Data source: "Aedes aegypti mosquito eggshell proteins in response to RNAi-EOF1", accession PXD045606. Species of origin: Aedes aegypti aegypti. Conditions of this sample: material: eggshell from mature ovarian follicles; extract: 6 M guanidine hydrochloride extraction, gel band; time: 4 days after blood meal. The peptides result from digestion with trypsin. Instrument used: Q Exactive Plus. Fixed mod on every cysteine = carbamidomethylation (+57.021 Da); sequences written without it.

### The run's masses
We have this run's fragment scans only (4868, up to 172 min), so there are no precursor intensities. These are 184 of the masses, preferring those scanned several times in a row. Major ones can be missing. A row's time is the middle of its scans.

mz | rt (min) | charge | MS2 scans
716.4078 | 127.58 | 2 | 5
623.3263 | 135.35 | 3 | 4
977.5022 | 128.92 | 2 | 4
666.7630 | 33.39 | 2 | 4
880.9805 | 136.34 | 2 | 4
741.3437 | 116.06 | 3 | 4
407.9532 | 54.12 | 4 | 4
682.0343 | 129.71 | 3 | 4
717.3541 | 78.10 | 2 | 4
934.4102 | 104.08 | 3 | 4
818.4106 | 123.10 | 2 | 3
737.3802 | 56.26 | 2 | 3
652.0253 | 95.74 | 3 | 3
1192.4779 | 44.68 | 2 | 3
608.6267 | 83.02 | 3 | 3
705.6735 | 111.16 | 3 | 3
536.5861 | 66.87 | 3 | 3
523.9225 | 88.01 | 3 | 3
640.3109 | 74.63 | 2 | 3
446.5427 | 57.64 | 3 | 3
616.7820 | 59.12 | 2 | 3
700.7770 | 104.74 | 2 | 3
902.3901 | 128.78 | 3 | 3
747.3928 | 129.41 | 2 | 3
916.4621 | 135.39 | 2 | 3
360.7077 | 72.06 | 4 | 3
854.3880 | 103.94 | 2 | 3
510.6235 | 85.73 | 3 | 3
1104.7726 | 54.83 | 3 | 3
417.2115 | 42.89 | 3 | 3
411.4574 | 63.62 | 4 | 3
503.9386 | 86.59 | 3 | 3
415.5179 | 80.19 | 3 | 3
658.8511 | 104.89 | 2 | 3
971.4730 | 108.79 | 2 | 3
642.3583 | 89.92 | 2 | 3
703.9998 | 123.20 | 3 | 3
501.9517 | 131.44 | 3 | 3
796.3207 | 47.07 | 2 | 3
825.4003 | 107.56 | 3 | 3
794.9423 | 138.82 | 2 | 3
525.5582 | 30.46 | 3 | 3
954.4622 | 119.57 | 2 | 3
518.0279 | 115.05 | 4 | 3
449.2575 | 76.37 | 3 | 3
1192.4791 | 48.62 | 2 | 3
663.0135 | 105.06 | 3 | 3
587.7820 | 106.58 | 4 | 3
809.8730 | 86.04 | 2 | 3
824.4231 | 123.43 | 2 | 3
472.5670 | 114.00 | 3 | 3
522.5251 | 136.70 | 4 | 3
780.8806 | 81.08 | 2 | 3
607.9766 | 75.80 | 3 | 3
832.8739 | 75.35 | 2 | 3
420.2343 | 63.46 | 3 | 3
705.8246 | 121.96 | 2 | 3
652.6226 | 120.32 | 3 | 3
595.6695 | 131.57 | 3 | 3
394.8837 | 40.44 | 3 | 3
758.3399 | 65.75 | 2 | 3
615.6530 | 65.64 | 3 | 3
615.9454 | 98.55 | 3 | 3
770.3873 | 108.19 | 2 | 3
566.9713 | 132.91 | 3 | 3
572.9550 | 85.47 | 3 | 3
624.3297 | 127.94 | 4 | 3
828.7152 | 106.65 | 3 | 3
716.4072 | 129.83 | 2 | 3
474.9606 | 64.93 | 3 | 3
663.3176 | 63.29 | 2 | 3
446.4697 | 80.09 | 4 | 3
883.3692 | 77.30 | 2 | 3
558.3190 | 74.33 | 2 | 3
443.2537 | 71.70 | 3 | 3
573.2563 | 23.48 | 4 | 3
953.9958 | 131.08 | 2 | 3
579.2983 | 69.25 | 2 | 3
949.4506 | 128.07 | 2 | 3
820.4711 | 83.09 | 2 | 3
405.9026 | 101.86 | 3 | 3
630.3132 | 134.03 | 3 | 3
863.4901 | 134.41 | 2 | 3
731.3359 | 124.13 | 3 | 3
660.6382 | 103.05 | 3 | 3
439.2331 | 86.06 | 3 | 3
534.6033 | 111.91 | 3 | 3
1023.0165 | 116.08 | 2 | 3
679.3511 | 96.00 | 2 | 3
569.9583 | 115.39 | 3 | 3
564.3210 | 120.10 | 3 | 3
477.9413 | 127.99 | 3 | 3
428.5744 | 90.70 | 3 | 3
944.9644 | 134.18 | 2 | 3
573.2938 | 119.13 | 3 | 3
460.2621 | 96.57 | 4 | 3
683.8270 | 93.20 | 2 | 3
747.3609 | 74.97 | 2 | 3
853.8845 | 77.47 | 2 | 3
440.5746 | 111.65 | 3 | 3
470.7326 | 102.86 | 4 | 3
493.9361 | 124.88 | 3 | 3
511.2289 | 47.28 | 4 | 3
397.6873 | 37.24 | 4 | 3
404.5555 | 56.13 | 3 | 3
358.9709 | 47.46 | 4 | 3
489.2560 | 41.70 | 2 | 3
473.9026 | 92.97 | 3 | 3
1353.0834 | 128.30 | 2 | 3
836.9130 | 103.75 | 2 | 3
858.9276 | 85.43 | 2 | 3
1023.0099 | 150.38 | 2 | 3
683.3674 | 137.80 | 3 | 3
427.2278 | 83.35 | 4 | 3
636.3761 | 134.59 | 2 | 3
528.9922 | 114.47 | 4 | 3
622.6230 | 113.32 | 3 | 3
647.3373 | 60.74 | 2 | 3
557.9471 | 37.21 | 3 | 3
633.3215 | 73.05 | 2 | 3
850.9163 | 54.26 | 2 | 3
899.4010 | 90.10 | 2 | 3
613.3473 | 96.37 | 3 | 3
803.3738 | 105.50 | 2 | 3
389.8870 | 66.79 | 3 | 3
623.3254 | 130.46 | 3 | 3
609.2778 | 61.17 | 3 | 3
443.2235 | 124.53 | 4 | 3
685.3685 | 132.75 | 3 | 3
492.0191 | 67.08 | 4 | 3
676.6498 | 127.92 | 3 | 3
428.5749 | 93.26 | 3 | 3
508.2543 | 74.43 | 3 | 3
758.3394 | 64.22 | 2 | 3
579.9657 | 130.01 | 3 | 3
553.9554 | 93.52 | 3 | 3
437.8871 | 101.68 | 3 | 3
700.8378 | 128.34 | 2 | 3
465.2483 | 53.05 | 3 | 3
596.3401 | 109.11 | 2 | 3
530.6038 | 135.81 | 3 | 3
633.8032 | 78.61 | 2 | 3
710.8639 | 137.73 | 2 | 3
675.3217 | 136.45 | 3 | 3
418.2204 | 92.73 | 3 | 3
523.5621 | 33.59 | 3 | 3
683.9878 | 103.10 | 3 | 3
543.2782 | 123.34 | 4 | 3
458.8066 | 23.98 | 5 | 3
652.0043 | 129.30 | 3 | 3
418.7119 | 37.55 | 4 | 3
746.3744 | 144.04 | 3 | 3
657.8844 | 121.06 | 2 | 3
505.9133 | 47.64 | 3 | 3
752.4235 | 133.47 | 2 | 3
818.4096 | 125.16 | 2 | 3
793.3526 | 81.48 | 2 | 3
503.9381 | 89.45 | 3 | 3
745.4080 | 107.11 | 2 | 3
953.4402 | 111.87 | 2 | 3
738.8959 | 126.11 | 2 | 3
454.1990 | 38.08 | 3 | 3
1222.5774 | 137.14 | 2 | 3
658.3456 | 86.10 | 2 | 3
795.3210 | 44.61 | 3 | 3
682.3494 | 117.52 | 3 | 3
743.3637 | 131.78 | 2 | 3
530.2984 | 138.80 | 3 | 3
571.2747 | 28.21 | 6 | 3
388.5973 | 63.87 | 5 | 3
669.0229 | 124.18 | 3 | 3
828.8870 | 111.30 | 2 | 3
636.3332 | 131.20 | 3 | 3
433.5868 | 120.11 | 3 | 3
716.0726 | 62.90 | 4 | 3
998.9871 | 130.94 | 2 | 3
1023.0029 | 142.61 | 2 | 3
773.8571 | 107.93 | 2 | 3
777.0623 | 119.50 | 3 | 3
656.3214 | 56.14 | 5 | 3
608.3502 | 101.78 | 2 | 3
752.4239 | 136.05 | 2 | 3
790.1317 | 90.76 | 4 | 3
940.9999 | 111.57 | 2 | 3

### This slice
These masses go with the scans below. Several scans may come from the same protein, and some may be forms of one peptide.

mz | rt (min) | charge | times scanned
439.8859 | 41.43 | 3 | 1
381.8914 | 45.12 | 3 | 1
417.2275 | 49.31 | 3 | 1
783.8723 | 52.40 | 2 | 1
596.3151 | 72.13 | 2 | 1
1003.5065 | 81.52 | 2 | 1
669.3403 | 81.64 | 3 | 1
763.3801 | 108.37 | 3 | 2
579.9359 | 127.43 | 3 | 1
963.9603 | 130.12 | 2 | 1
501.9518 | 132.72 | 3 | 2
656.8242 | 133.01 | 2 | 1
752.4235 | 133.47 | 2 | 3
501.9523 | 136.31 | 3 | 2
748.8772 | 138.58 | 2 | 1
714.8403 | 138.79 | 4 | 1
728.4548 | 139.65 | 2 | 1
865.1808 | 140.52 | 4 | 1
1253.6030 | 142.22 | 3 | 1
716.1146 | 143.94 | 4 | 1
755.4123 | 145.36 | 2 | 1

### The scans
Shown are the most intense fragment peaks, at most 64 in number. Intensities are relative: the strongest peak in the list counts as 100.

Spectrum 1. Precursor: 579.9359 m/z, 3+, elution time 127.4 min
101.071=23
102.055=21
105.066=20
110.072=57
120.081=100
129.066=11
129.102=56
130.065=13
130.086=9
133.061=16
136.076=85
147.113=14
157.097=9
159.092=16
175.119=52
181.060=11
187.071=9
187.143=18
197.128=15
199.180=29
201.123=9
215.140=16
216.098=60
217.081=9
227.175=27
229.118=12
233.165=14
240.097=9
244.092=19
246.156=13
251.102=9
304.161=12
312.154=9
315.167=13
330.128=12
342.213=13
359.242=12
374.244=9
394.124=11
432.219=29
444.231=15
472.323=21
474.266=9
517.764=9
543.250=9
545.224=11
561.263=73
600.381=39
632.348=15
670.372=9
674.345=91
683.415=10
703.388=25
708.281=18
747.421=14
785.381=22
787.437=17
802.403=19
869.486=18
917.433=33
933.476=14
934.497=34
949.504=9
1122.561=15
Candidate sequences:
1. SQVDDYLDQLEQER | 0.99
Protein: AAEL003656-PA (AaeL_AAEL003656, Q17ES8)
Marked peaks: [(674.345, "y5"), (136.076, "Imm-Y"), (561.263, "y4"), (216.098, "b2"), (175.119, "y1"), (917.433, "y7"), (432.219, "y3"), (101.071, "Imm-Q"), (785.381, "y6-NH3"), (102.055, "Imm-E"), (802.403, "y6"), (708.281, "b6"), (315.167, "b3"), (304.161, "y2"), (330.128, "VDD internal"), (545.224, "b5"), (394.124, "DDY internal"), (543.250, "y4-H2O")]

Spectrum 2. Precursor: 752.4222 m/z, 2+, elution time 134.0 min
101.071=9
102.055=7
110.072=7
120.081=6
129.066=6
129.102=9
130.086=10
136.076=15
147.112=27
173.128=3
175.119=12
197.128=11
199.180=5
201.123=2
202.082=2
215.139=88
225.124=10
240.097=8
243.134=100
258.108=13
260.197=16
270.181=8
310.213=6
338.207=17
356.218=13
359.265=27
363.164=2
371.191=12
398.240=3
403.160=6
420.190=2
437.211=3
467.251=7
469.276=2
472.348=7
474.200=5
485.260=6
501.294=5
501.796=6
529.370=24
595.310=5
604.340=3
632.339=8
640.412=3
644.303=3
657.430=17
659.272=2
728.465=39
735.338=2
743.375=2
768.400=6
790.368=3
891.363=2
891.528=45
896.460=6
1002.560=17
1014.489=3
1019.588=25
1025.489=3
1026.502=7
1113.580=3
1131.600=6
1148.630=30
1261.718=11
Candidate sequences:
1. ELLEQYAQGIVIK | 0.99
Protein: AAEL006396-PA (AaeL_AAEL006396, Q176E4)
Marked peaks: [(243.134, "b2"), (215.139, "a2"), (891.528, "y8"), (728.465, "y7"), (1148.630, "y10"), (359.265, "y3"), (147.112, "y1"), (1019.588, "y9"), (529.370, "y5"), (338.207, "b3-H2O"), (1002.560, "y9-NH3"), (657.430, "y6"), (260.197, "y2"), (136.076, "Imm-Y"), (356.218, "b3"), (258.108, "EQ internal"), (371.191, "LEQ internal"), (1261.718, "y11"), (130.086, "y1-NH3"), (225.124, "b2-H2O"), (129.102, "y1-H2O"), (101.071, "Imm-Q"), (270.181, "GIV internal"), (240.097, "EQ-H2O internal"), (472.348, "y4"), (467.251, "b4-H2O"), (102.055, "a1"), (485.260, "b4"), (1131.600, "y10-NH3"), (595.310, "b5-H2O"), (398.240, "QGIV internal"), (1014.489, "b9-H2O"), (420.190, "YAQG internal"), (363.164, "QYA internal")]

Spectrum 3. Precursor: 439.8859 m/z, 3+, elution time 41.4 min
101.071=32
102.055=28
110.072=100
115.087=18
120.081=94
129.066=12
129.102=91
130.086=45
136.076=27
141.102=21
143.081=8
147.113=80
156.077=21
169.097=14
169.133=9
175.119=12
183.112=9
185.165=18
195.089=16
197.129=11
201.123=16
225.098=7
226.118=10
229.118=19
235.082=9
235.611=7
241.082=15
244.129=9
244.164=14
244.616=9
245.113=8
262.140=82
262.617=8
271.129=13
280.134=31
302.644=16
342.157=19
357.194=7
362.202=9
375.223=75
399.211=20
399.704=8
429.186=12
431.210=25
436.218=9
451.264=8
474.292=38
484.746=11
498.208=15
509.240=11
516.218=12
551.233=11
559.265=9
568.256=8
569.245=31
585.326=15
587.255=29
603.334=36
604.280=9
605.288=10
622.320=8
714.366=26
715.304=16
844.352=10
Candidate sequences:
1. FGHSSAQEVLDK | 0.99
Protein: Protein disulfide-isomerase (AaeL_AAEL001432, Q17L92)
Marked peaks: [(110.072, "Imm-H"), (120.081, "Imm-F"), (129.102, "y1-H2O"), (262.140, "y2"), (147.113, "y1"), (375.223, "y3"), (130.086, "y1-NH3"), (474.292, "y4"), (603.334, "y5"), (101.071, "Imm-Q"), (569.245, "b6-H2O"), (587.255, "b6"), (102.055, "Imm-E"), (714.366, "y6-NH3"), (229.118, "EV internal"), (342.157, "b3"), (195.089, "GH internal"), (201.123, "EV-CO internal"), (715.304, "b7"), (498.208, "b5-H2O"), (585.326, "y5-H2O"), (429.186, "b4"), (516.218, "b5"), (844.352, "b8"), (559.265, "a6"), (244.129, "y2-H2O"), (245.113, "y2-NH3"), (357.194, "y6-H2O++"), (225.098, "HS internal")]

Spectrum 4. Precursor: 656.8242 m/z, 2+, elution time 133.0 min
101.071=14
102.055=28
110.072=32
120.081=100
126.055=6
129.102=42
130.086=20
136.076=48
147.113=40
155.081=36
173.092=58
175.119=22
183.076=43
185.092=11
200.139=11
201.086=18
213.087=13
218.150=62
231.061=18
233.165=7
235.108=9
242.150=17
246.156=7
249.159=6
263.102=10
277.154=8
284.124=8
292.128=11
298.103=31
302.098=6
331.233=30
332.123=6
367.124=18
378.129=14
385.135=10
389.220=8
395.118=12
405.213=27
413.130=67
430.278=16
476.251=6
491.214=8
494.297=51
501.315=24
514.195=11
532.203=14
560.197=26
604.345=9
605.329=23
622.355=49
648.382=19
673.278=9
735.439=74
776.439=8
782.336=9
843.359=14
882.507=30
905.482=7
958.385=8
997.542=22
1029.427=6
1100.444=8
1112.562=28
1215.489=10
Candidate sequences:
1. EADDFLQYIAK | 0.99
Protein: Protein disulfide-isomerase (AaeL_AAEL001432, Q17L92)
Marked peaks: [(120.081, "Imm-F"), (735.439, "y6"), (413.130, "b4-H2O"), (218.150, "y2"), (173.092, "a2"), (494.297, "y4"), (622.355, "y5"), (136.076, "Imm-Y"), (183.076, "b2-H2O"), (129.102, "y1-H2O"), (147.113, "y1"), (298.103, "b3-H2O"), (331.233, "y3"), (882.507, "y7"), (102.055, "a1"), (1112.562, "y9"), (405.213, "LQY internal"), (560.197, "b5-H2O"), (605.329, "y5-NH3"), (997.542, "y8"), (130.086, "y1-NH3"), (231.061, "DD internal"), (201.086, "b2"), (242.150, "LQ internal"), (101.071, "Imm-Q"), (378.129, "DDF internal"), (292.128, "QY internal"), (200.139, "y2-H2O"), (263.102, "DF internal"), (235.108, "DF-CO internal"), (673.278, "b6-H2O"), (389.220, "FLQ internal"), (491.214, "DDFL internal"), (277.154, "YI internal"), (476.251, "QYIA internal"), (302.098, "ADD internal"), (249.159, "YI-CO internal")]

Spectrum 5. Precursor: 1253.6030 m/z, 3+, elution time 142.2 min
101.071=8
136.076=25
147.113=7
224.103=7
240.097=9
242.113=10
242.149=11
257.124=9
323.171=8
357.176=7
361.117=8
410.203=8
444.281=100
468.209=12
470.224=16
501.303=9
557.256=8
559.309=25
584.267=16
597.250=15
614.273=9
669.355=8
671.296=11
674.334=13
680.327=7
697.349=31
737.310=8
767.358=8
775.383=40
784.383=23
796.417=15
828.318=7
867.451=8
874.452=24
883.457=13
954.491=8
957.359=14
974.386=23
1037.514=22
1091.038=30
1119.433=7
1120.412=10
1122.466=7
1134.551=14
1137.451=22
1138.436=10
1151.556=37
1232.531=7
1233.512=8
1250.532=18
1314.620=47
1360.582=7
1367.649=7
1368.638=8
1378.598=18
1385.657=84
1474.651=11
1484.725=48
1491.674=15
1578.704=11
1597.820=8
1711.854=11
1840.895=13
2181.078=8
Candidate sequences:
1. QQLDECAEYLQISPGSVENLVAYNYVTDDPSLK | 0.90
Protein: AAEL006396-PA (AaeL_AAEL006396, Q176E4)
Marked peaks: [(444.281, "y4"), (1385.657, "y12"), (1484.725, "y13"), (1314.620, "y11"), (775.383, "y7"), (1151.556, "y10"), (1091.038, "y20++"), (136.076, "Imm-Y"), (559.309, "y5"), (874.452, "y8"), (974.386, "b8"), (1137.451, "b9"), (1037.514, "y9"), (1250.532, "b10"), (1378.598, "b11"), (584.267, "PGSVEN internal"), (470.224, "PGSVE internal"), (1491.674, "b12"), (597.250, "b5-NH3"), (957.359, "b8-NH3"), (1134.551, "y21++"), (674.334, "y6"), (1840.895, "y16"), (468.209, "b4-NH3"), (1474.651, "b12-NH3"), (242.149, "QL internal"), (1711.854, "y15"), (1578.704, "b13"), (242.113, "SPG internal"), (257.124, "b2"), (240.097, "b2-NH3"), (614.273, "b5"), (1368.638, "y12-NH3"), (361.117, "ECA internal"), (2181.078, "y20"), (1233.512, "b10-NH3"), (1597.820, "y14"), (101.071, "a1"), (357.176, "QLD internal"), (1367.649, "y12-H2O"), (828.318, "b7-NH3"), (147.113, "y1"), (224.103, "SPG-H2O internal"), (1360.582, "b11-H2O"), (1119.433, "b9-H2O"), (1232.531, "b10-H2O")]

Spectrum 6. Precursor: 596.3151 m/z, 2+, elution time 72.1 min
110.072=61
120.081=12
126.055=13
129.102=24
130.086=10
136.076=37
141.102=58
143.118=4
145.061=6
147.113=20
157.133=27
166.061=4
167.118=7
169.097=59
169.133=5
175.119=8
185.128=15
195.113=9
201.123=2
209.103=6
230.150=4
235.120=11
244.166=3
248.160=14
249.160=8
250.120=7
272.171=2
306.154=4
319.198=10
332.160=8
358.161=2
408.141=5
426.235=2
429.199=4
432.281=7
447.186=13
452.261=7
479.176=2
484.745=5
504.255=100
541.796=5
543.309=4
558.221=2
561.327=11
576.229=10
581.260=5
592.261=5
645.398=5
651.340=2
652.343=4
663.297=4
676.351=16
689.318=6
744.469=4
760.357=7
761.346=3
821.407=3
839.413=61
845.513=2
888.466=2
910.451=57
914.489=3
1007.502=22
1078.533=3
Candidate sequences:
1. LAPAYDELATK | 0.99
Protein: Protein disulfide-isomerase (AaeL_AAEL001432, Q17L92)
Marked peaks: [(504.255, "y9++"), (839.413, "y7"), (169.097, "AP internal"), (141.102, "AP-CO internal"), (910.451, "y8"), (136.076, "Imm-Y"), (157.133, "a2"), (129.102, "y1-H2O"), (1007.502, "y9"), (147.113, "y1"), (676.351, "y6"), (185.128, "b2"), (248.160, "y2"), (447.186, "PAYD internal"), (561.327, "y5"), (130.086, "y1-NH3"), (576.229, "PAYDE internal"), (319.198, "y3"), (332.160, "PAY internal"), (432.281, "y4"), (167.118, "b2-H2O"), (760.357, "b7"), (689.318, "PAYDEL internal"), (408.141, "YDE internal"), (429.199, "DELA internal"), (230.150, "y2-H2O"), (543.309, "y5-H2O"), (1078.533, "y10"), (821.407, "y7-H2O"), (358.161, "DEL internal"), (479.176, "AYDE internal")]

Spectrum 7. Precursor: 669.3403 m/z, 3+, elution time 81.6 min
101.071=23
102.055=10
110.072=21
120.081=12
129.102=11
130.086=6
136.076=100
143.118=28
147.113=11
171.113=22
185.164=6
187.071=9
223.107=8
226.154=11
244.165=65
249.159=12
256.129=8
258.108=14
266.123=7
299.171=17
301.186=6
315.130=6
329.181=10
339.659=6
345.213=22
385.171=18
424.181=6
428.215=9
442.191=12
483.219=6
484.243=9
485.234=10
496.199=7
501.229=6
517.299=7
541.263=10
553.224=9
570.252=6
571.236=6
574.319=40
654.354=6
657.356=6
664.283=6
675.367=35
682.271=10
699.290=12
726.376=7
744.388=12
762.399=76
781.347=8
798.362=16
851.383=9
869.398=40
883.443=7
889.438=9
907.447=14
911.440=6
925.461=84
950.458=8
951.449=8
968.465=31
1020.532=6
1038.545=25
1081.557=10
Candidate sequences:
1. AVQEGPTGEVIYSTGTATPK | 0.99
Protein: AAEL009569-PA (AaeL_AAEL009569, Q16VH8)
Marked peaks: [(136.076, "Imm-Y"), (925.461, "y9"), (762.399, "y8"), (244.165, "y2"), (869.398, "b9"), (574.319, "y6"), (675.367, "y7"), (968.465, "b10"), (143.118, "a2"), (1038.545, "y10"), (101.071, "Imm-Q"), (345.213, "y3"), (171.113, "b2"), (385.171, "EGPT internal"), (299.171, "b3"), (258.108, "QE internal"), (907.447, "y9-H2O"), (744.388, "y8-H2O"), (129.102, "y1-H2O"), (226.154, "y2-H2O"), (147.113, "y1"), (485.234, "b5"), (329.181, "y7-H2O++"), (102.055, "Imm-E"), (1081.557, "b11"), (851.383, "b9-H2O"), (187.071, "EG internal"), (428.215, "b4"), (484.243, "PTGEV internal"), (951.449, "b10-NH3"), (256.129, "GPT internal"), (950.458, "b10-H2O"), (517.299, "y5"), (657.356, "y7-H2O"), (315.130, "QEG internal"), (130.086, "y1-NH3"), (1020.532, "y10-H2O")]

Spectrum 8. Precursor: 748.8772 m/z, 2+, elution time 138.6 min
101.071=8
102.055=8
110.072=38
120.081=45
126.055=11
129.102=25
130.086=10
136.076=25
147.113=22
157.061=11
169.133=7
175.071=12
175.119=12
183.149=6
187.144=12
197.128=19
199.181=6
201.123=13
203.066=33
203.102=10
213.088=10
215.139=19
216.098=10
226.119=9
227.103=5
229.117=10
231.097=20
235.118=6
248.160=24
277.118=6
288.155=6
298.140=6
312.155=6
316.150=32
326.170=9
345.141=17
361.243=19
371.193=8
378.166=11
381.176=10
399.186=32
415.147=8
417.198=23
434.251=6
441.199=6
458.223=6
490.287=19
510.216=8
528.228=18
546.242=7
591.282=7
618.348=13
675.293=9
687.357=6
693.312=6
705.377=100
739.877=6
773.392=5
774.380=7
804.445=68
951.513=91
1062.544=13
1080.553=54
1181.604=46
Candidate sequences:
1. SDLTEFVSQELTK | 0.99
Protein: Electron transfer flavoprotein subunit alpha (AaeL_AAEL013739, A0A1S4FZW5)
Marked peaks: [(705.377, "y6"), (951.513, "y8"), (804.445, "y7"), (1080.553, "y9"), (1181.604, "y10"), (120.081, "Imm-F"), (203.066, "b2"), (316.150, "b3"), (399.186, "b4-H2O"), (129.102, "y1-H2O"), (248.160, "y2"), (417.198, "b4"), (147.113, "y1"), (231.097, "TE internal"), (215.139, "LT internal"), (361.243, "y3"), (490.287, "y4"), (197.128, "LT-H2O internal"), (528.228, "b5-H2O"), (345.141, "SQE internal"), (618.348, "y5"), (1062.544, "y9-H2O"), (201.123, "DL-CO internal"), (175.071, "a2"), (187.144, "LT-CO internal"), (378.166, "TEF internal"), (203.102, "TE-CO internal"), (130.086, "y1-NH3"), (229.117, "DL internal"), (216.098, "SQ internal"), (213.088, "TE-H2O internal"), (675.293, "b6-H2O"), (102.055, "Imm-E"), (371.193, "QEL internal"), (101.071, "Imm-Q"), (546.242, "b5"), (693.312, "b6"), (298.140, "b3-H2O"), (458.223, "SQEL internal"), (288.155, "a3"), (277.118, "EF internal"), (739.877, "precursor-H2O++")]

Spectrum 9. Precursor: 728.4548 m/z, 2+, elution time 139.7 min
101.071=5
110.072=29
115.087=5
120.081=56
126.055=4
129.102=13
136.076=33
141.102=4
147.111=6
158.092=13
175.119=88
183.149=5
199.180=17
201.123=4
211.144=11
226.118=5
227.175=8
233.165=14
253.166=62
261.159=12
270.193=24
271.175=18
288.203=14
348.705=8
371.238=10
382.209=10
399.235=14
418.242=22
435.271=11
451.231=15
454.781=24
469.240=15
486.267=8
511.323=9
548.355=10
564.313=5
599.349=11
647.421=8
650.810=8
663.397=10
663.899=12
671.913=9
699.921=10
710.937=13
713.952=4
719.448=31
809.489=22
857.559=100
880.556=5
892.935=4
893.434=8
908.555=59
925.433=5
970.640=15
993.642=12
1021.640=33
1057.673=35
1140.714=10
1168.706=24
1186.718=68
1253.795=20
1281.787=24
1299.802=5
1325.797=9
Candidate sequences:
1. LRESLPLVIFLR | 0.99
Protein: 40S ribosomal protein S4 (40sRpS4, Q5QC96)
Marked peaks: [(857.559, "y7"), (175.119, "y1"), (1186.718, "y10"), (253.166, "b2-NH3"), (908.555, "b8"), (120.081, "Imm-F"), (1057.673, "y9"), (1021.640, "b9"), (719.448, "precursor-H2O++"), (1281.787, "b11"), (1168.706, "b10"), (270.193, "b2"), (454.781, "b8++"), (809.489, "b7"), (418.242, "y3-NH3"), (1253.795, "a11"), (271.175, "y2-NH3"), (469.240, "b4-NH3"), (970.640, "y8"), (399.235, "b3"), (233.165, "IF-CO internal"), (288.203, "y2"), (158.092, "y1-NH3"), (261.159, "IF internal"), (993.642, "a9"), (663.899, "y11-NH3++ iso1"), (211.144, "LP internal"), (435.271, "y3"), (599.349, "b5"), (1140.714, "a10"), (382.209, "b3-NH3"), (663.397, "y11-NH3++"), (548.355, "y4"), (371.238, "a3"), (1325.797, "y11-NH3"), (671.913, "y11++"), (511.323, "b9++"), (486.267, "b4"), (348.705, "b6++"), (647.421, "y5"), (183.149, "LP-CO internal"), (880.556, "a8"), (201.123, "SL internal")]

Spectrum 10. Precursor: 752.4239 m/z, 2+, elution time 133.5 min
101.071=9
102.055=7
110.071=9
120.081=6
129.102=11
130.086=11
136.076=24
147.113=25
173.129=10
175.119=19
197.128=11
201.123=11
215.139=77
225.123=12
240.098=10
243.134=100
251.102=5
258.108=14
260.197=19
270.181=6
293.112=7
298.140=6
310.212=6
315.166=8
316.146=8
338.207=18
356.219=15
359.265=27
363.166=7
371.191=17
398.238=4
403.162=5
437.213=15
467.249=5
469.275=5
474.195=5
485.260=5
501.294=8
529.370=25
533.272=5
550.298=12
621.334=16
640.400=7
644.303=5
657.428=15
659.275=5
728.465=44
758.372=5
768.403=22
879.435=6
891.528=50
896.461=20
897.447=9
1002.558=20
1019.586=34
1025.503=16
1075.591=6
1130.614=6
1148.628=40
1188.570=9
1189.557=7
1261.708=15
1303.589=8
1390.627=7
Same precursor as scan 2. Recurring here: scan 2's y3, y5, y6, y7, y8, y9, y10 and y11.
Candidate sequences:
1. ELLEQYAQGIVIK | 0.99
Protein: AAEL006396-PA (AaeL_AAEL006396, Q176E4)
Marked peaks: [(243.134, "b2"), (215.139, "a2"), (891.528, "y8"), (728.465, "y7"), (1148.628, "y10"), (1019.586, "y9"), (359.265, "y3"), (147.113, "y1"), (529.370, "y5"), (136.076, "Imm-Y"), (1002.558, "y9-NH3"), (260.197, "y2"), (338.207, "b3-H2O"), (371.191, "LEQ internal"), (657.428, "y6"), (356.219, "b3"), (1261.708, "y11"), (258.108, "EQ internal"), (225.123, "b2-H2O"), (129.102, "y1-H2O"), (130.086, "y1-NH3"), (240.098, "EQ-H2O internal"), (101.071, "Imm-Q"), (640.400, "y6-NH3"), (102.055, "a1"), (363.166, "QYA internal"), (270.181, "GIV internal"), (1130.614, "y10-H2O"), (758.372, "b6-H2O"), (467.249, "b4-H2O"), (485.260, "b4"), (398.238, "QGIV internal")]

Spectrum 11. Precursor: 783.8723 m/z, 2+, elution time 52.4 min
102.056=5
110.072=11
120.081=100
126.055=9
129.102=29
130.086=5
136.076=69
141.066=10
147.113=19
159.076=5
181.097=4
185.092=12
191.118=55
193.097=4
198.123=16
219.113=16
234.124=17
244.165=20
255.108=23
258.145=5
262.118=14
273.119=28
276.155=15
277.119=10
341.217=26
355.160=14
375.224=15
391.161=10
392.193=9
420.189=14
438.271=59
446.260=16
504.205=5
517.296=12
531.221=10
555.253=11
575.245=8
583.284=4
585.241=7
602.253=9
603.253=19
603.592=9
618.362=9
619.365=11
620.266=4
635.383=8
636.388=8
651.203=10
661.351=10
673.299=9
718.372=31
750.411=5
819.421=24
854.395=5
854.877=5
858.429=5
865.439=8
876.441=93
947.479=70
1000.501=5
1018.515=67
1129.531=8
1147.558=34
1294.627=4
Candidate sequences:
1. GTNFEAAGTGGSAAVEK | 0.99
Protein: Electron transfer flavoprotein subunit alpha (AaeL_AAEL013739, A0A1S4FZW5)
Marked peaks: [(120.081, "Imm-F"), (876.441, "y10"), (947.479, "y11"), (1018.515, "y12"), (1147.558, "y13"), (718.372, "y8"), (129.102, "y1-H2O"), (273.119, "b3"), (819.421, "y9"), (255.108, "b3-H2O"), (147.113, "y1"), (234.124, "NF-CO internal"), (446.260, "y4"), (375.224, "y3"), (276.155, "y2"), (262.118, "NF internal"), (420.189, "b4"), (517.296, "y5"), (141.066, "b2-H2O"), (277.119, "FE internal"), (661.351, "y7"), (531.221, "b5-H2O"), (391.161, "NFE internal"), (392.193, "a4"), (673.299, "b7-H2O"), (602.253, "b6-H2O"), (258.145, "y2-H2O"), (858.429, "y10-H2O"), (130.086, "y1-NH3"), (159.076, "b2"), (102.056, "Imm-E"), (1000.501, "y12-H2O"), (1294.627, "y14"), (620.266, "b6")]

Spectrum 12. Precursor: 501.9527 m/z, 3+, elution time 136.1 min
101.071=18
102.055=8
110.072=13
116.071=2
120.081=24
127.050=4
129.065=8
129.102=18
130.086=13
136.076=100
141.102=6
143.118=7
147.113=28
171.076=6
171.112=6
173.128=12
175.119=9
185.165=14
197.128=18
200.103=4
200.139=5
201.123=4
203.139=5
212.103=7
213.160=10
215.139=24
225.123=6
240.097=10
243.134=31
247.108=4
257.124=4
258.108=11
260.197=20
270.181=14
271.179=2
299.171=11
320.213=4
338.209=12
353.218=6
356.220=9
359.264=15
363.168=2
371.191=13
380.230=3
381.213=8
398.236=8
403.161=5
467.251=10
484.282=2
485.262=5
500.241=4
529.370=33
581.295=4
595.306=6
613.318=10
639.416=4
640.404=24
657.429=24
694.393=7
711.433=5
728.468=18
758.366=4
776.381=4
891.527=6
Same neutral mass as scan 10, in a different charge state, but 3 min later. The peaks in common include scan 10's b4, y1, y2, y3, y5, y6, y7 and y8.
Candidate sequences:
1. ELLEQYAQGIVIK | 0.99
Protein: AAEL006396-PA (AaeL_AAEL006396, Q176E4)
Marked peaks: [(136.076, "Imm-Y"), (529.370, "y5"), (243.134, "b2"), (147.113, "y1"), (657.429, "y6"), (215.139, "a2"), (640.404, "y6-NH3"), (260.197, "y2"), (129.102, "y1-H2O"), (101.071, "Imm-Q"), (728.468, "y7"), (359.264, "y3"), (270.181, "GIV internal"), (185.165, "IV-CO internal"), (371.191, "LEQ internal"), (130.086, "y1-NH3"), (338.209, "b3-H2O"), (299.171, "QGI internal"), (258.108, "EQ internal"), (467.251, "b4-H2O"), (613.318, "b5"), (213.160, "IV internal"), (240.097, "EQ-H2O internal"), (356.220, "b3"), (102.055, "a1"), (398.236, "QGIV internal"), (143.118, "GI-CO internal"), (225.123, "b2-H2O"), (171.112, "GI internal"), (891.527, "y8"), (595.306, "b5-H2O"), (485.262, "b4"), (711.433, "y7-NH3"), (200.103, "AQ internal"), (776.381, "b6"), (257.124, "AQG internal"), (758.366, "b6-H2O"), (363.168, "QYA internal")]

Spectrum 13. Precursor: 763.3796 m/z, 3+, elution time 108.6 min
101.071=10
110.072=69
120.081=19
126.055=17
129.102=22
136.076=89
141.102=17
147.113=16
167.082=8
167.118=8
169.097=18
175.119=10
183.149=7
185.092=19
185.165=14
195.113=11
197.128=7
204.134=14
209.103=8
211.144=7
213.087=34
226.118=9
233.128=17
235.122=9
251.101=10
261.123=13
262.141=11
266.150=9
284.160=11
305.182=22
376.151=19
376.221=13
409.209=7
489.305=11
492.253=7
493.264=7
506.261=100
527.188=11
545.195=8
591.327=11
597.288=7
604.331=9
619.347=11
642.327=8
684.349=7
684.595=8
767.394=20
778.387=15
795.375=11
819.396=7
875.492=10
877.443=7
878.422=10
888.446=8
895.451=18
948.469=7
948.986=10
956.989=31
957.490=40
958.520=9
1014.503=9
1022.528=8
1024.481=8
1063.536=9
Candidate sequences:
1. YPDPIIHQNDSIQYDIATGK | 0.99
Protein: 40S ribosomal protein S4 (40sRpS4, Q5QC96)
Marked peaks: [(136.076, "Imm-Y"), (110.072, "Imm-H"), (957.490, "y17++ iso1"), (213.087, "PD internal"), (956.989, "y17++"), (129.102, "y1-H2O"), (305.182, "y3"), (767.394, "y7"), (376.151, "b3"), (185.092, "PD-CO internal"), (895.451, "y8"), (233.128, "a2"), (147.113, "y1"), (204.134, "y2"), (261.123, "b2"), (376.221, "y4"), (489.305, "y5"), (795.375, "y14++"), (878.422, "y8-NH3"), (101.071, "Imm-Q"), (1014.503, "y18++"), (604.331, "y6"), (211.144, "PI internal"), (948.469, "y17-NH3++"), (597.288, "b10++"), (183.149, "PI-CO internal"), (877.443, "y8-H2O")]

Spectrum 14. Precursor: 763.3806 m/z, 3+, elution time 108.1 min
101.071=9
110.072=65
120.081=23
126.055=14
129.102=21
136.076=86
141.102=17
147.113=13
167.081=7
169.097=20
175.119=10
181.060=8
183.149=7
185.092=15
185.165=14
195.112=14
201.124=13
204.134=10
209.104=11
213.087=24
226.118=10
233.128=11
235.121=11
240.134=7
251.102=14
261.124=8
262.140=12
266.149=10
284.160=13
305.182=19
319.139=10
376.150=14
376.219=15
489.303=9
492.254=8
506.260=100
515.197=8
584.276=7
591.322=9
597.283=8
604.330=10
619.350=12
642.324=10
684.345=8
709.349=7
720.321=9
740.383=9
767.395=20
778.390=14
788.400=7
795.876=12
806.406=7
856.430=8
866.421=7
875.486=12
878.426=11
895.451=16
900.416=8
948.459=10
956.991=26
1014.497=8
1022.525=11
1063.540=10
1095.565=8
The same precursor as scan 13. Shared peaks include scan 13's y3, y4, y5, y6, y7, y8, y17++ and y18++.
Candidate sequences:
1. YPDPIIHQNDSIQYDIATGK | 0.99
Protein: 40S ribosomal protein S4 (40sRpS4, Q5QC96)
Marked peaks: [(136.076, "Imm-Y"), (110.072, "Imm-H"), (956.991, "y17++"), (129.102, "y1-H2O"), (767.395, "y7"), (305.182, "y3"), (895.451, "y8"), (376.219, "y4"), (376.150, "b3"), (147.113, "y1"), (233.128, "a2"), (878.426, "y8-NH3"), (204.134, "y2"), (604.330, "y6"), (489.303, "y5"), (101.071, "Imm-Q"), (1014.497, "y18++"), (1095.565, "y10"), (900.416, "b15++"), (597.283, "b10++"), (261.124, "b2")]

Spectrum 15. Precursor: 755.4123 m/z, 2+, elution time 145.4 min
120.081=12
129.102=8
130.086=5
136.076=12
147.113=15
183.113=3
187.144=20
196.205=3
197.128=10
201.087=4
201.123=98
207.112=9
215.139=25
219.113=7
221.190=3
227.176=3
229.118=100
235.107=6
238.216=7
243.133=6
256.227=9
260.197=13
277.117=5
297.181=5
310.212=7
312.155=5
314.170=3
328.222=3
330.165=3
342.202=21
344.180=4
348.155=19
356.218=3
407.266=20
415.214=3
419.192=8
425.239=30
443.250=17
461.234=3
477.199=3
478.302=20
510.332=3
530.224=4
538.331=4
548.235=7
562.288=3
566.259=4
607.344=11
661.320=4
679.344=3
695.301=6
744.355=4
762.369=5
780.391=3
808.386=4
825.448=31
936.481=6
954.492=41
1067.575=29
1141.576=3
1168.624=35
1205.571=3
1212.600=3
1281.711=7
Candidate sequences:
1. DLLTLEAFEAFLK | 0.99
Protein: Protein disulfide-isomerase (AaeL_AAEL001432, Q17L92)
Marked peaks: [(229.118, "b2"), (201.123, "a2"), (954.492, "y8"), (1168.624, "y10"), (825.448, "y7"), (425.239, "b4-H2O"), (1067.575, "y9"), (215.139, "LT internal"), (342.202, "b3"), (478.302, "y4"), (187.144, "LT-CO internal"), (407.266, "y3"), (348.155, "EAF internal"), (443.250, "b4"), (147.113, "y1"), (260.197, "y2"), (120.081, "Imm-F"), (607.344, "y5"), (197.128, "LT-H2O internal"), (419.192, "AFEA internal"), (129.102, "y1-H2O"), (1281.711, "y11"), (310.212, "LLT-H2O internal"), (219.113, "AF internal"), (243.133, "LE internal"), (936.481, "y8-H2O"), (130.086, "y1-NH3"), (277.117, "FE internal"), (344.180, "TLE internal"), (201.087, "EA internal"), (314.170, "LEA internal"), (477.199, "EAFE internal"), (227.176, "LL internal"), (328.222, "LLT internal")]

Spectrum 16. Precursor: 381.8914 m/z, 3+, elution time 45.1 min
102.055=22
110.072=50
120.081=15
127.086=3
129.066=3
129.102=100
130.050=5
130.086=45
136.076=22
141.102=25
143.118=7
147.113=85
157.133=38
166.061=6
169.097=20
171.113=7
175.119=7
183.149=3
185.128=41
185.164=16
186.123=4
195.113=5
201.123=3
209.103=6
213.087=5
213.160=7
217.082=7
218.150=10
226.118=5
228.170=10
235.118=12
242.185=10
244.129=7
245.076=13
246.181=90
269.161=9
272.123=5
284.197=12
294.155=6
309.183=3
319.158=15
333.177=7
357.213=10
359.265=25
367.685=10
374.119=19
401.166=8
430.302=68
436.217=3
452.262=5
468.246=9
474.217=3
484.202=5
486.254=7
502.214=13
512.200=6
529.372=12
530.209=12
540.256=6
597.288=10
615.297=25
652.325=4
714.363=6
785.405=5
Candidate sequences:
1. LKDEEVAIVK | 0.99
Protein: Protein disulfide-isomerase (AaeL_AAEL001432, Q17L92)
Marked peaks: [(129.102, "y1-H2O"), (246.181, "y2"), (147.113, "y1"), (430.302, "y4"), (130.086, "y1-NH3"), (185.128, "AI internal"), (157.133, "AI-CO internal"), (359.265, "y3"), (615.297, "b5"), (102.055, "Imm-E"), (374.119, "DEE internal"), (185.164, "IV-CO internal"), (502.214, "KDEE internal"), (245.076, "DE internal"), (284.197, "VAI internal"), (235.118, "b4-NH3++"), (529.372, "y5"), (242.185, "b2"), (228.170, "y2-H2O"), (597.288, "b5-H2O"), (357.213, "b3"), (468.246, "b4-H2O"), (171.113, "VA internal"), (143.118, "VA-CO internal"), (244.129, "KD internal"), (486.254, "b4"), (217.082, "DE-CO internal"), (213.160, "IV internal"), (714.363, "b6"), (785.405, "b7")]

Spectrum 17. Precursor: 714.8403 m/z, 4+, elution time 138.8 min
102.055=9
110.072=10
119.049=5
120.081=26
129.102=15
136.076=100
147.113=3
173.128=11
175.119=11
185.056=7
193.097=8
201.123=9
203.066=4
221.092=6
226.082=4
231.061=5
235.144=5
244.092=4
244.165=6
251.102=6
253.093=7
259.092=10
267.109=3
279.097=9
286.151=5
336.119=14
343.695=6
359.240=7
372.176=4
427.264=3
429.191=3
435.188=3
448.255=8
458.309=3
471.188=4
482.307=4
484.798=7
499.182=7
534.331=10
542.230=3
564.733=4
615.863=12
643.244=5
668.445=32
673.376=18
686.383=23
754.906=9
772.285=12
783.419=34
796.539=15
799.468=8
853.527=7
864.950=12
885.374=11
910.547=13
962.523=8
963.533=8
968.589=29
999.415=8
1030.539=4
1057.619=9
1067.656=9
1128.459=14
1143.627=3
Candidate sequences:
1. DDFQHELNEYGYDYVGDKPLVLAR | 0.99
Protein: Protein disulfide-isomerase (AaeL_AAEL001432, Q17L92)
Marked peaks: [(136.076, "Imm-Y"), (783.419, "y14++"), (668.445, "y6"), (968.589, "y9"), (120.081, "Imm-F"), (673.376, "y12++"), (796.539, "y7"), (1128.459, "b9"), (336.119, "GYD internal"), (615.863, "y11++"), (772.285, "b6"), (864.950, "y15++"), (175.119, "y1"), (885.374, "b7"), (534.331, "y10++"), (110.072, "Imm-H"), (102.055, "Imm-E"), (1067.656, "y10"), (279.097, "YD internal"), (754.906, "y13++"), (999.415, "b8"), (193.097, "YG-CO internal"), (484.798, "y9++"), (359.240, "y3"), (499.182, "YGYD internal"), (221.092, "YG internal"), (251.102, "YD-CO internal"), (231.061, "b2"), (643.244, "b5"), (203.066, "a2"), (244.092, "NE internal"), (564.733, "b9++"), (226.082, "NE-H2O internal"), (435.188, "DYVG internal"), (458.309, "y4"), (267.109, "HE internal")]

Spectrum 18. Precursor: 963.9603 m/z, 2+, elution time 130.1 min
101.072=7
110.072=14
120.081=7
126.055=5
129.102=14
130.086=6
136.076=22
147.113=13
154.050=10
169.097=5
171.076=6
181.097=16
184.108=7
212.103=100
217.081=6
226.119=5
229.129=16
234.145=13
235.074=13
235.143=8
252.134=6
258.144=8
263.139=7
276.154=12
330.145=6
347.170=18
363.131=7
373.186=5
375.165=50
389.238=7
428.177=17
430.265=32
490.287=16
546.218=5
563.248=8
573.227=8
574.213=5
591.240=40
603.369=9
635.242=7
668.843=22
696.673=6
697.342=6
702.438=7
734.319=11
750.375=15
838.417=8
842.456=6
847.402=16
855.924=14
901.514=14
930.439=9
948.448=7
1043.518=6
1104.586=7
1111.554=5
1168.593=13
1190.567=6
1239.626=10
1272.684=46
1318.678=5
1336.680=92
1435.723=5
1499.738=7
Candidate sequences:
1. TDPNYPAGFM(+15.99)DVITIEK | 0.99
Protein: 40S ribosomal protein S4 (40sRpS4, Q5QC96)
Marked peaks: [(212.103, "PN internal"), (1336.680, "y12"), (375.165, "PNY internal"), (1272.684, "y12-CH4SO"), (591.240, "b5"), (136.076, "Imm-Y"), (668.843, "y12++"), (428.177, "b4"), (847.402, "y15-NH3++"), (490.287, "y4"), (750.375, "y13++"), (855.924, "y15++"), (129.102, "y1-H2O"), (147.113, "y1"), (1168.593, "y10"), (276.154, "y2"), (1239.626, "y11"), (603.369, "y5"), (563.248, "a5"), (258.144, "y2-H2O"), (573.227, "b5-H2O"), (1499.738, "y13"), (120.081, "Imm-F"), (184.108, "PN-CO internal"), (702.438, "y6"), (389.238, "y3"), (1104.586, "y10-CH4SO"), (130.086, "y1-NH3"), (217.081, "b2"), (373.186, "PAGF internal"), (574.213, "b5-NH3"), (226.119, "PAG internal"), (1318.678, "y12-H2O"), (169.097, "PA internal")]

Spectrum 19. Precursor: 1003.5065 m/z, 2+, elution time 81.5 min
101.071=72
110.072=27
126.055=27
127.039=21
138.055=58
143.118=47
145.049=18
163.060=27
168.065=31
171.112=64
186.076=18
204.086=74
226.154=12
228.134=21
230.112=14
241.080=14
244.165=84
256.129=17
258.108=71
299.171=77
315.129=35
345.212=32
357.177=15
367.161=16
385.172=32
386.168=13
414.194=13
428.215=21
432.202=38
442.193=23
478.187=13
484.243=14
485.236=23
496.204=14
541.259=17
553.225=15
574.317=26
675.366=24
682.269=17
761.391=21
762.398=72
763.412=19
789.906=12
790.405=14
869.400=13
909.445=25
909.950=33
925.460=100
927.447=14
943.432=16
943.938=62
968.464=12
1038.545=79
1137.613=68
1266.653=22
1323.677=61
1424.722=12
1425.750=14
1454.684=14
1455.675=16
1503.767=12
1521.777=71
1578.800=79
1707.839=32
The same neutral mass as scan 7, at another charge and at about the same time. Shared peaks include that scan's b10, y2, y3, y6, y7, y8, y9 and y10.
Candidate sequences:
1. AVQEGPTGEVIYSTGTATPK | 0.99
Protein: AAEL009569-PA (AaeL_AAEL009569, Q16VH8)
Marked peaks: [(925.460, "y9"), (244.165, "y2"), (1578.800, "y16"), (1038.545, "y10"), (299.171, "b3"), (101.071, "Imm-Q"), (762.398, "y8"), (258.108, "QE internal"), (1521.777, "y15"), (1137.613, "y11"), (171.112, "b2"), (1323.677, "y13"), (143.118, "a2"), (315.129, "QEG internal"), (909.950, "y18-H2O++ iso1"), (385.172, "EGPT internal"), (1707.839, "y17"), (345.212, "y3"), (574.317, "y6"), (909.445, "y18-H2O++"), (675.366, "y7"), (485.236, "b5"), (1266.653, "y12"), (428.215, "b4"), (228.134, "VQ internal"), (761.391, "y15++"), (256.129, "GPT internal"), (357.177, "VQE internal"), (790.405, "y16++ iso1"), (484.243, "PTGEV internal"), (230.112, "GTA internal"), (869.400, "b9"), (789.906, "y16++"), (226.154, "y2-H2O"), (1503.767, "y15-H2O"), (968.464, "b10"), (1424.722, "y14")]

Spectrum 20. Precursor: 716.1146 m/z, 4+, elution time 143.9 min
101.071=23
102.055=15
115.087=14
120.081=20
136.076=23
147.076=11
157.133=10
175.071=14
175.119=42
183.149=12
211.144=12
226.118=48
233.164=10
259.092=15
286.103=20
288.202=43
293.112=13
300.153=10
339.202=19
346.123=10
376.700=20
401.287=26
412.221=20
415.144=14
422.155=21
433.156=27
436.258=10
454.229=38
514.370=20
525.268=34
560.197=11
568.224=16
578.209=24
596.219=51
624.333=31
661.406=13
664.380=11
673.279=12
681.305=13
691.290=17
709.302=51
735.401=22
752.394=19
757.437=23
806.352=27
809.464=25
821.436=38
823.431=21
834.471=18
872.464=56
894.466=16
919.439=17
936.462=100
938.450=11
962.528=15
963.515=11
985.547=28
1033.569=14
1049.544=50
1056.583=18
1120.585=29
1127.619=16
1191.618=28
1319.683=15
Candidate sequences:
1. SSEEYIPLPQLDAVQAAIDCM(+15.99)LILR | 0.99
Protein: AAEL006396-PA (AaeL_AAEL006396, Q176E4)
Marked peaks: [(936.462, "y7"), (872.464, "y7-CH4SO"), (596.219, "b5"), (709.302, "b6"), (1049.544, "y8"), (226.118, "PQ internal"), (288.202, "y2"), (175.119, "y1"), (454.229, "PQLD internal"), (821.436, "y6"), (525.268, "PQLDA internal"), (624.333, "PQLDAV internal"), (1120.585, "y9"), (985.547, "y8-CH4SO"), (1191.618, "y10"), (433.156, "b4"), (806.352, "b7"), (401.287, "y3"), (578.209, "b5-H2O"), (101.071, "Imm-Q"), (136.076, "Imm-Y"), (757.437, "y6-CH4SO"), (422.155, "EEY internal"), (514.370, "y4"), (286.103, "b3-H2O"), (339.202, "LPQ internal"), (1056.583, "y9-CH4SO"), (919.439, "b8"), (691.290, "b6-H2O"), (1127.619, "y10-CH4SO"), (568.224, "a5"), (259.092, "EE internal"), (1319.683, "y11"), (102.055, "Imm-E"), (175.071, "b2"), (415.144, "b4-H2O"), (661.406, "y5"), (293.112, "EY internal"), (681.305, "a6"), (183.149, "IP-CO internal"), (211.144, "IP internal"), (147.076, "a2"), (300.153, "LDA internal"), (346.123, "SEE internal")]

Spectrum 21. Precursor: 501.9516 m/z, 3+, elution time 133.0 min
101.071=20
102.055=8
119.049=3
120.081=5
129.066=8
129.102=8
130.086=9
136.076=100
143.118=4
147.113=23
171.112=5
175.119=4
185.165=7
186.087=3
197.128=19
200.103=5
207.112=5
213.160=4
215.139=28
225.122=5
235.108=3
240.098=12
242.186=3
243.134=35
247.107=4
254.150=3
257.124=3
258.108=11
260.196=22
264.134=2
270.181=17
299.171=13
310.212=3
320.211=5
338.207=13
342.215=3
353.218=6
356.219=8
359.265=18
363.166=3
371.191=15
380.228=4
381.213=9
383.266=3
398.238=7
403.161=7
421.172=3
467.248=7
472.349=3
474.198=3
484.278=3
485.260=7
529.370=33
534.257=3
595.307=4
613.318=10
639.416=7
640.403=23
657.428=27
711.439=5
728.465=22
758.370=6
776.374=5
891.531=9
The same neutral mass as scan 10, in a different charge state and at about the same time. The peaks in common include that scan's b4, y1, y2, y3, y5, y6, y7 and y8.
Candidate sequences:
1. ELLEQYAQGIVIK | 0.99
Protein: AAEL006396-PA (AaeL_AAEL006396, Q176E4)
Marked peaks: [(136.076, "Imm-Y"), (243.134, "b2"), (529.370, "y5"), (215.139, "a2"), (657.428, "y6"), (147.113, "y1"), (640.403, "y6-NH3"), (260.196, "y2"), (728.465, "y7"), (101.071, "Imm-Q"), (359.265, "y3"), (270.181, "GIV internal"), (371.191, "LEQ internal"), (338.207, "b3-H2O"), (299.171, "QGI internal"), (240.098, "EQ-H2O internal"), (258.108, "EQ internal"), (613.318, "b5"), (891.531, "y8"), (130.086, "y1-NH3"), (129.102, "y1-H2O"), (356.219, "b3"), (102.055, "a1"), (467.248, "b4-H2O"), (185.165, "IV-CO internal"), (403.161, "EQY-H2O internal"), (485.260, "b4"), (398.238, "QGIV internal"), (758.370, "b6-H2O"), (200.103, "AQ internal"), (171.112, "GI internal"), (776.374, "b6"), (225.122, "b2-H2O"), (207.112, "YA-CO internal"), (711.439, "y7-NH3"), (143.118, "GI-CO internal"), (595.307, "b5-H2O"), (213.160, "IV internal"), (484.278, "LLEQ internal"), (186.087, "QG internal"), (363.166, "QYA internal"), (421.172, "EQY internal"), (383.266, "GIVI internal"), (534.257, "LEQY internal"), (257.124, "AQG internal"), (242.186, "y2-H2O"), (472.349, "y4"), (235.108, "YA internal")]

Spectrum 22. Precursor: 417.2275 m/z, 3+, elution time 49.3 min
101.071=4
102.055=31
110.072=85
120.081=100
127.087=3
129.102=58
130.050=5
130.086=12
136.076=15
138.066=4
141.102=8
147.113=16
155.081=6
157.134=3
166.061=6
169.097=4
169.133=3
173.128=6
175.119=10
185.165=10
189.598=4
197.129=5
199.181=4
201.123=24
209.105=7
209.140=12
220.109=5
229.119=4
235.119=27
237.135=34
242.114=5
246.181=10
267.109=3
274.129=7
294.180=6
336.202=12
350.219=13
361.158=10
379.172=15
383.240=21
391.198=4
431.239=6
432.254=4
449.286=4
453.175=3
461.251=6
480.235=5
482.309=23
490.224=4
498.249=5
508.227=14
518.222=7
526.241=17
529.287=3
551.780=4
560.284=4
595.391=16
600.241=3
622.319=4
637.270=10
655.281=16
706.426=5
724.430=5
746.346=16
Candidate sequences:
1. HPGSFEIVHVK | 0.99
Protein: 40S ribosomal protein S4 (40sRpS4, Q5QC96)
Marked peaks: [(120.081, "Imm-F"), (110.072, "Imm-H"), (129.102, "y1-H2O"), (237.135, "VH internal"), (102.055, "Imm-E"), (235.119, "b2"), (482.309, "y4"), (383.240, "y3"), (526.241, "b5"), (147.113, "y1"), (595.391, "y5"), (655.281, "b6"), (379.172, "b4"), (508.227, "b5-H2O"), (350.219, "IVH internal"), (130.086, "y1-NH3"), (209.140, "VH-CO internal"), (336.202, "VHV internal"), (361.158, "b4-H2O"), (637.270, "b6-H2O"), (246.181, "y2"), (274.129, "b3-H2O"), (518.222, "PGSFE internal"), (155.081, "PG internal"), (724.430, "y6"), (498.249, "a5"), (706.426, "y6-H2O"), (242.114, "PGS internal"), (449.286, "IVHV internal"), (127.087, "PG-CO internal")]

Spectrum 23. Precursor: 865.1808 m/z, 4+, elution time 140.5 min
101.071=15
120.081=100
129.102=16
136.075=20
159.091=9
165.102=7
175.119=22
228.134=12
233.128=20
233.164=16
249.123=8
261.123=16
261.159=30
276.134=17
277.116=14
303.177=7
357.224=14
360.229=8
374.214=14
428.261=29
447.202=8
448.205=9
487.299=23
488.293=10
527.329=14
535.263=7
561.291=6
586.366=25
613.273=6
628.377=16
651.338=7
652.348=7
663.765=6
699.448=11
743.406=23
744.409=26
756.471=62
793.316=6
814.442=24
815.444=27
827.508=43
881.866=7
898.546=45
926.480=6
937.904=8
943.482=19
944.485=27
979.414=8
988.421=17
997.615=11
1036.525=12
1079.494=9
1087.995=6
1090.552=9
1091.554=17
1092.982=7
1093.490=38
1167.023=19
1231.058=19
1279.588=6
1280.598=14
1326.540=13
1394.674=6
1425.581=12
Candidate sequences:
1. FEAGHACFDAYGVPNHTTPIFQVAAGLVLAQR | 0.99
Protein: AAEL006396-PA (AaeL_AAEL006396, Q176E4)
Marked peaks: [(120.081, "Imm-F"), (756.471, "y7"), (898.546, "y9"), (827.508, "y8"), (1093.490, "b20++"), (261.159, "IF internal"), (586.366, "y5"), (487.299, "y4"), (175.119, "y1"), (136.075, "Imm-Y"), (1231.058, "b22++"), (1167.023, "b21++"), (988.421, "b18++"), (276.134, "FQ internal"), (233.164, "IF-CO internal"), (101.071, "Imm-Q"), (374.214, "y3"), (277.116, "b2"), (1280.598, "b23++"), (228.134, "QV internal"), (1425.581, "b13"), (997.615, "y10"), (699.448, "y6"), (937.904, "b17++"), (979.414, "b18-H2O++"), (249.123, "a2"), (303.177, "y2"), (663.765, "b12++"), (613.273, "b6")]

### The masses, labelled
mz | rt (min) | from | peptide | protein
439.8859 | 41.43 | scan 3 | FGHSSAQEVLDK | Protein disulfide-isomerase (Q17L92)
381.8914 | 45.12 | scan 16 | LKDEEVAIVK | Protein disulfide-isomerase (Q17L92)
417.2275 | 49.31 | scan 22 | HPGSFEIVHVK | 40sRpS4
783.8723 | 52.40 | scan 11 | GTNFEAAGTGGSAAVEK | Electron transfer flavoprotein subunit alpha (A0A1S4FZW5)
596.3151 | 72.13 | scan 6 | LAPAYDELATK | Protein disulfide-isomerase (Q17L92)
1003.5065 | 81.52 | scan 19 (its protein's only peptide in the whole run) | AVQEGPTGEVIYSTGTATPK | AAEL009569-PA (Q16VH8) (rests on one peptide)
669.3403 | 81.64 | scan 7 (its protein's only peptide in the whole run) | AVQEGPTGEVIYSTGTATPK | AAEL009569-PA (Q16VH8) (rests on one peptide)
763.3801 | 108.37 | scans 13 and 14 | YPDPIIHQNDSIQYDIATGK | 40sRpS4
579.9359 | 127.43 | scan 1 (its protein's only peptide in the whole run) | SQVDDYLDQLEQER | AAEL003656-PA (Q17ES8) (rests on one peptide)
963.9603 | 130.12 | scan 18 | TDPNYPAGFM(+15.99)DVITIEK | 40sRpS4
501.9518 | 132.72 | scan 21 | ELLEQYAQGIVIK | AAEL006396-PA (Q176E4)
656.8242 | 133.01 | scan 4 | EADDFLQYIAK | Protein disulfide-isomerase (Q17L92)
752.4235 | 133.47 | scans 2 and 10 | ELLEQYAQGIVIK | AAEL006396-PA (Q176E4)
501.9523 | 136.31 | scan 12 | ELLEQYAQGIVIK | AAEL006396-PA (Q176E4)
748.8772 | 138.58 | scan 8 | SDLTEFVSQELTK | Electron transfer flavoprotein subunit alpha (A0A1S4FZW5)
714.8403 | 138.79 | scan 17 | DDFQHELNEYGYDYVGDKPLVLAR | Protein disulfide-isomerase (Q17L92)
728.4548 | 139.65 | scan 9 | LRESLPLVIFLR | 40sRpS4
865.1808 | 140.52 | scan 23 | FEAGHACFDAYGVPNHTTPIFQVAAGLVLAQR | AAEL006396-PA (Q176E4)
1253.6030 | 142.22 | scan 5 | QQLDECAEYLQISPGSVENLVAYNYVTDDPSLK | AAEL006396-PA (Q176E4)
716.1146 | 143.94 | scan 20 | SSEEYIPLPQLDAVQAAIDCM(+15.99)LILR | AAEL006396-PA (Q176E4)
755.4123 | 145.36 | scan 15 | DLLTLEAFEAFLK | Protein disulfide-isomerase (Q17L92)

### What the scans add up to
- Scans 2, 5, 10, 12, 20, 21 and 23: 4 peptides of AAEL006396-PA (AaeL_AAEL006396, Q176E4). These scans cover residues 43-75, 153-177, 181-193 and 257-288 of its 331 residues.
- Scans 3, 4, 6, 15, 16 and 17: 6 peptides of Protein disulfide-isomerase (AaeL_AAEL001432, Q17L92). These scans cover residues 141-153, 186-197, 300-323, 404-424 and 463-473 of its 493 residues.
- Scans 8 and 11: 2 peptides of Electron transfer flavoprotein subunit alpha (AaeL_AAEL013739, A0A1S4FZW5). These scans cover residues 169-185 and 193-205 of its 329 residues.
- Scans 9, 13, 14, 18 and 22: 4 peptides of 40S ribosomal protein S4 (40sRpS4, Q5QC96). These scans cover residues 38-49, 78-94, 149-168 and 201-211 of its 270 residues.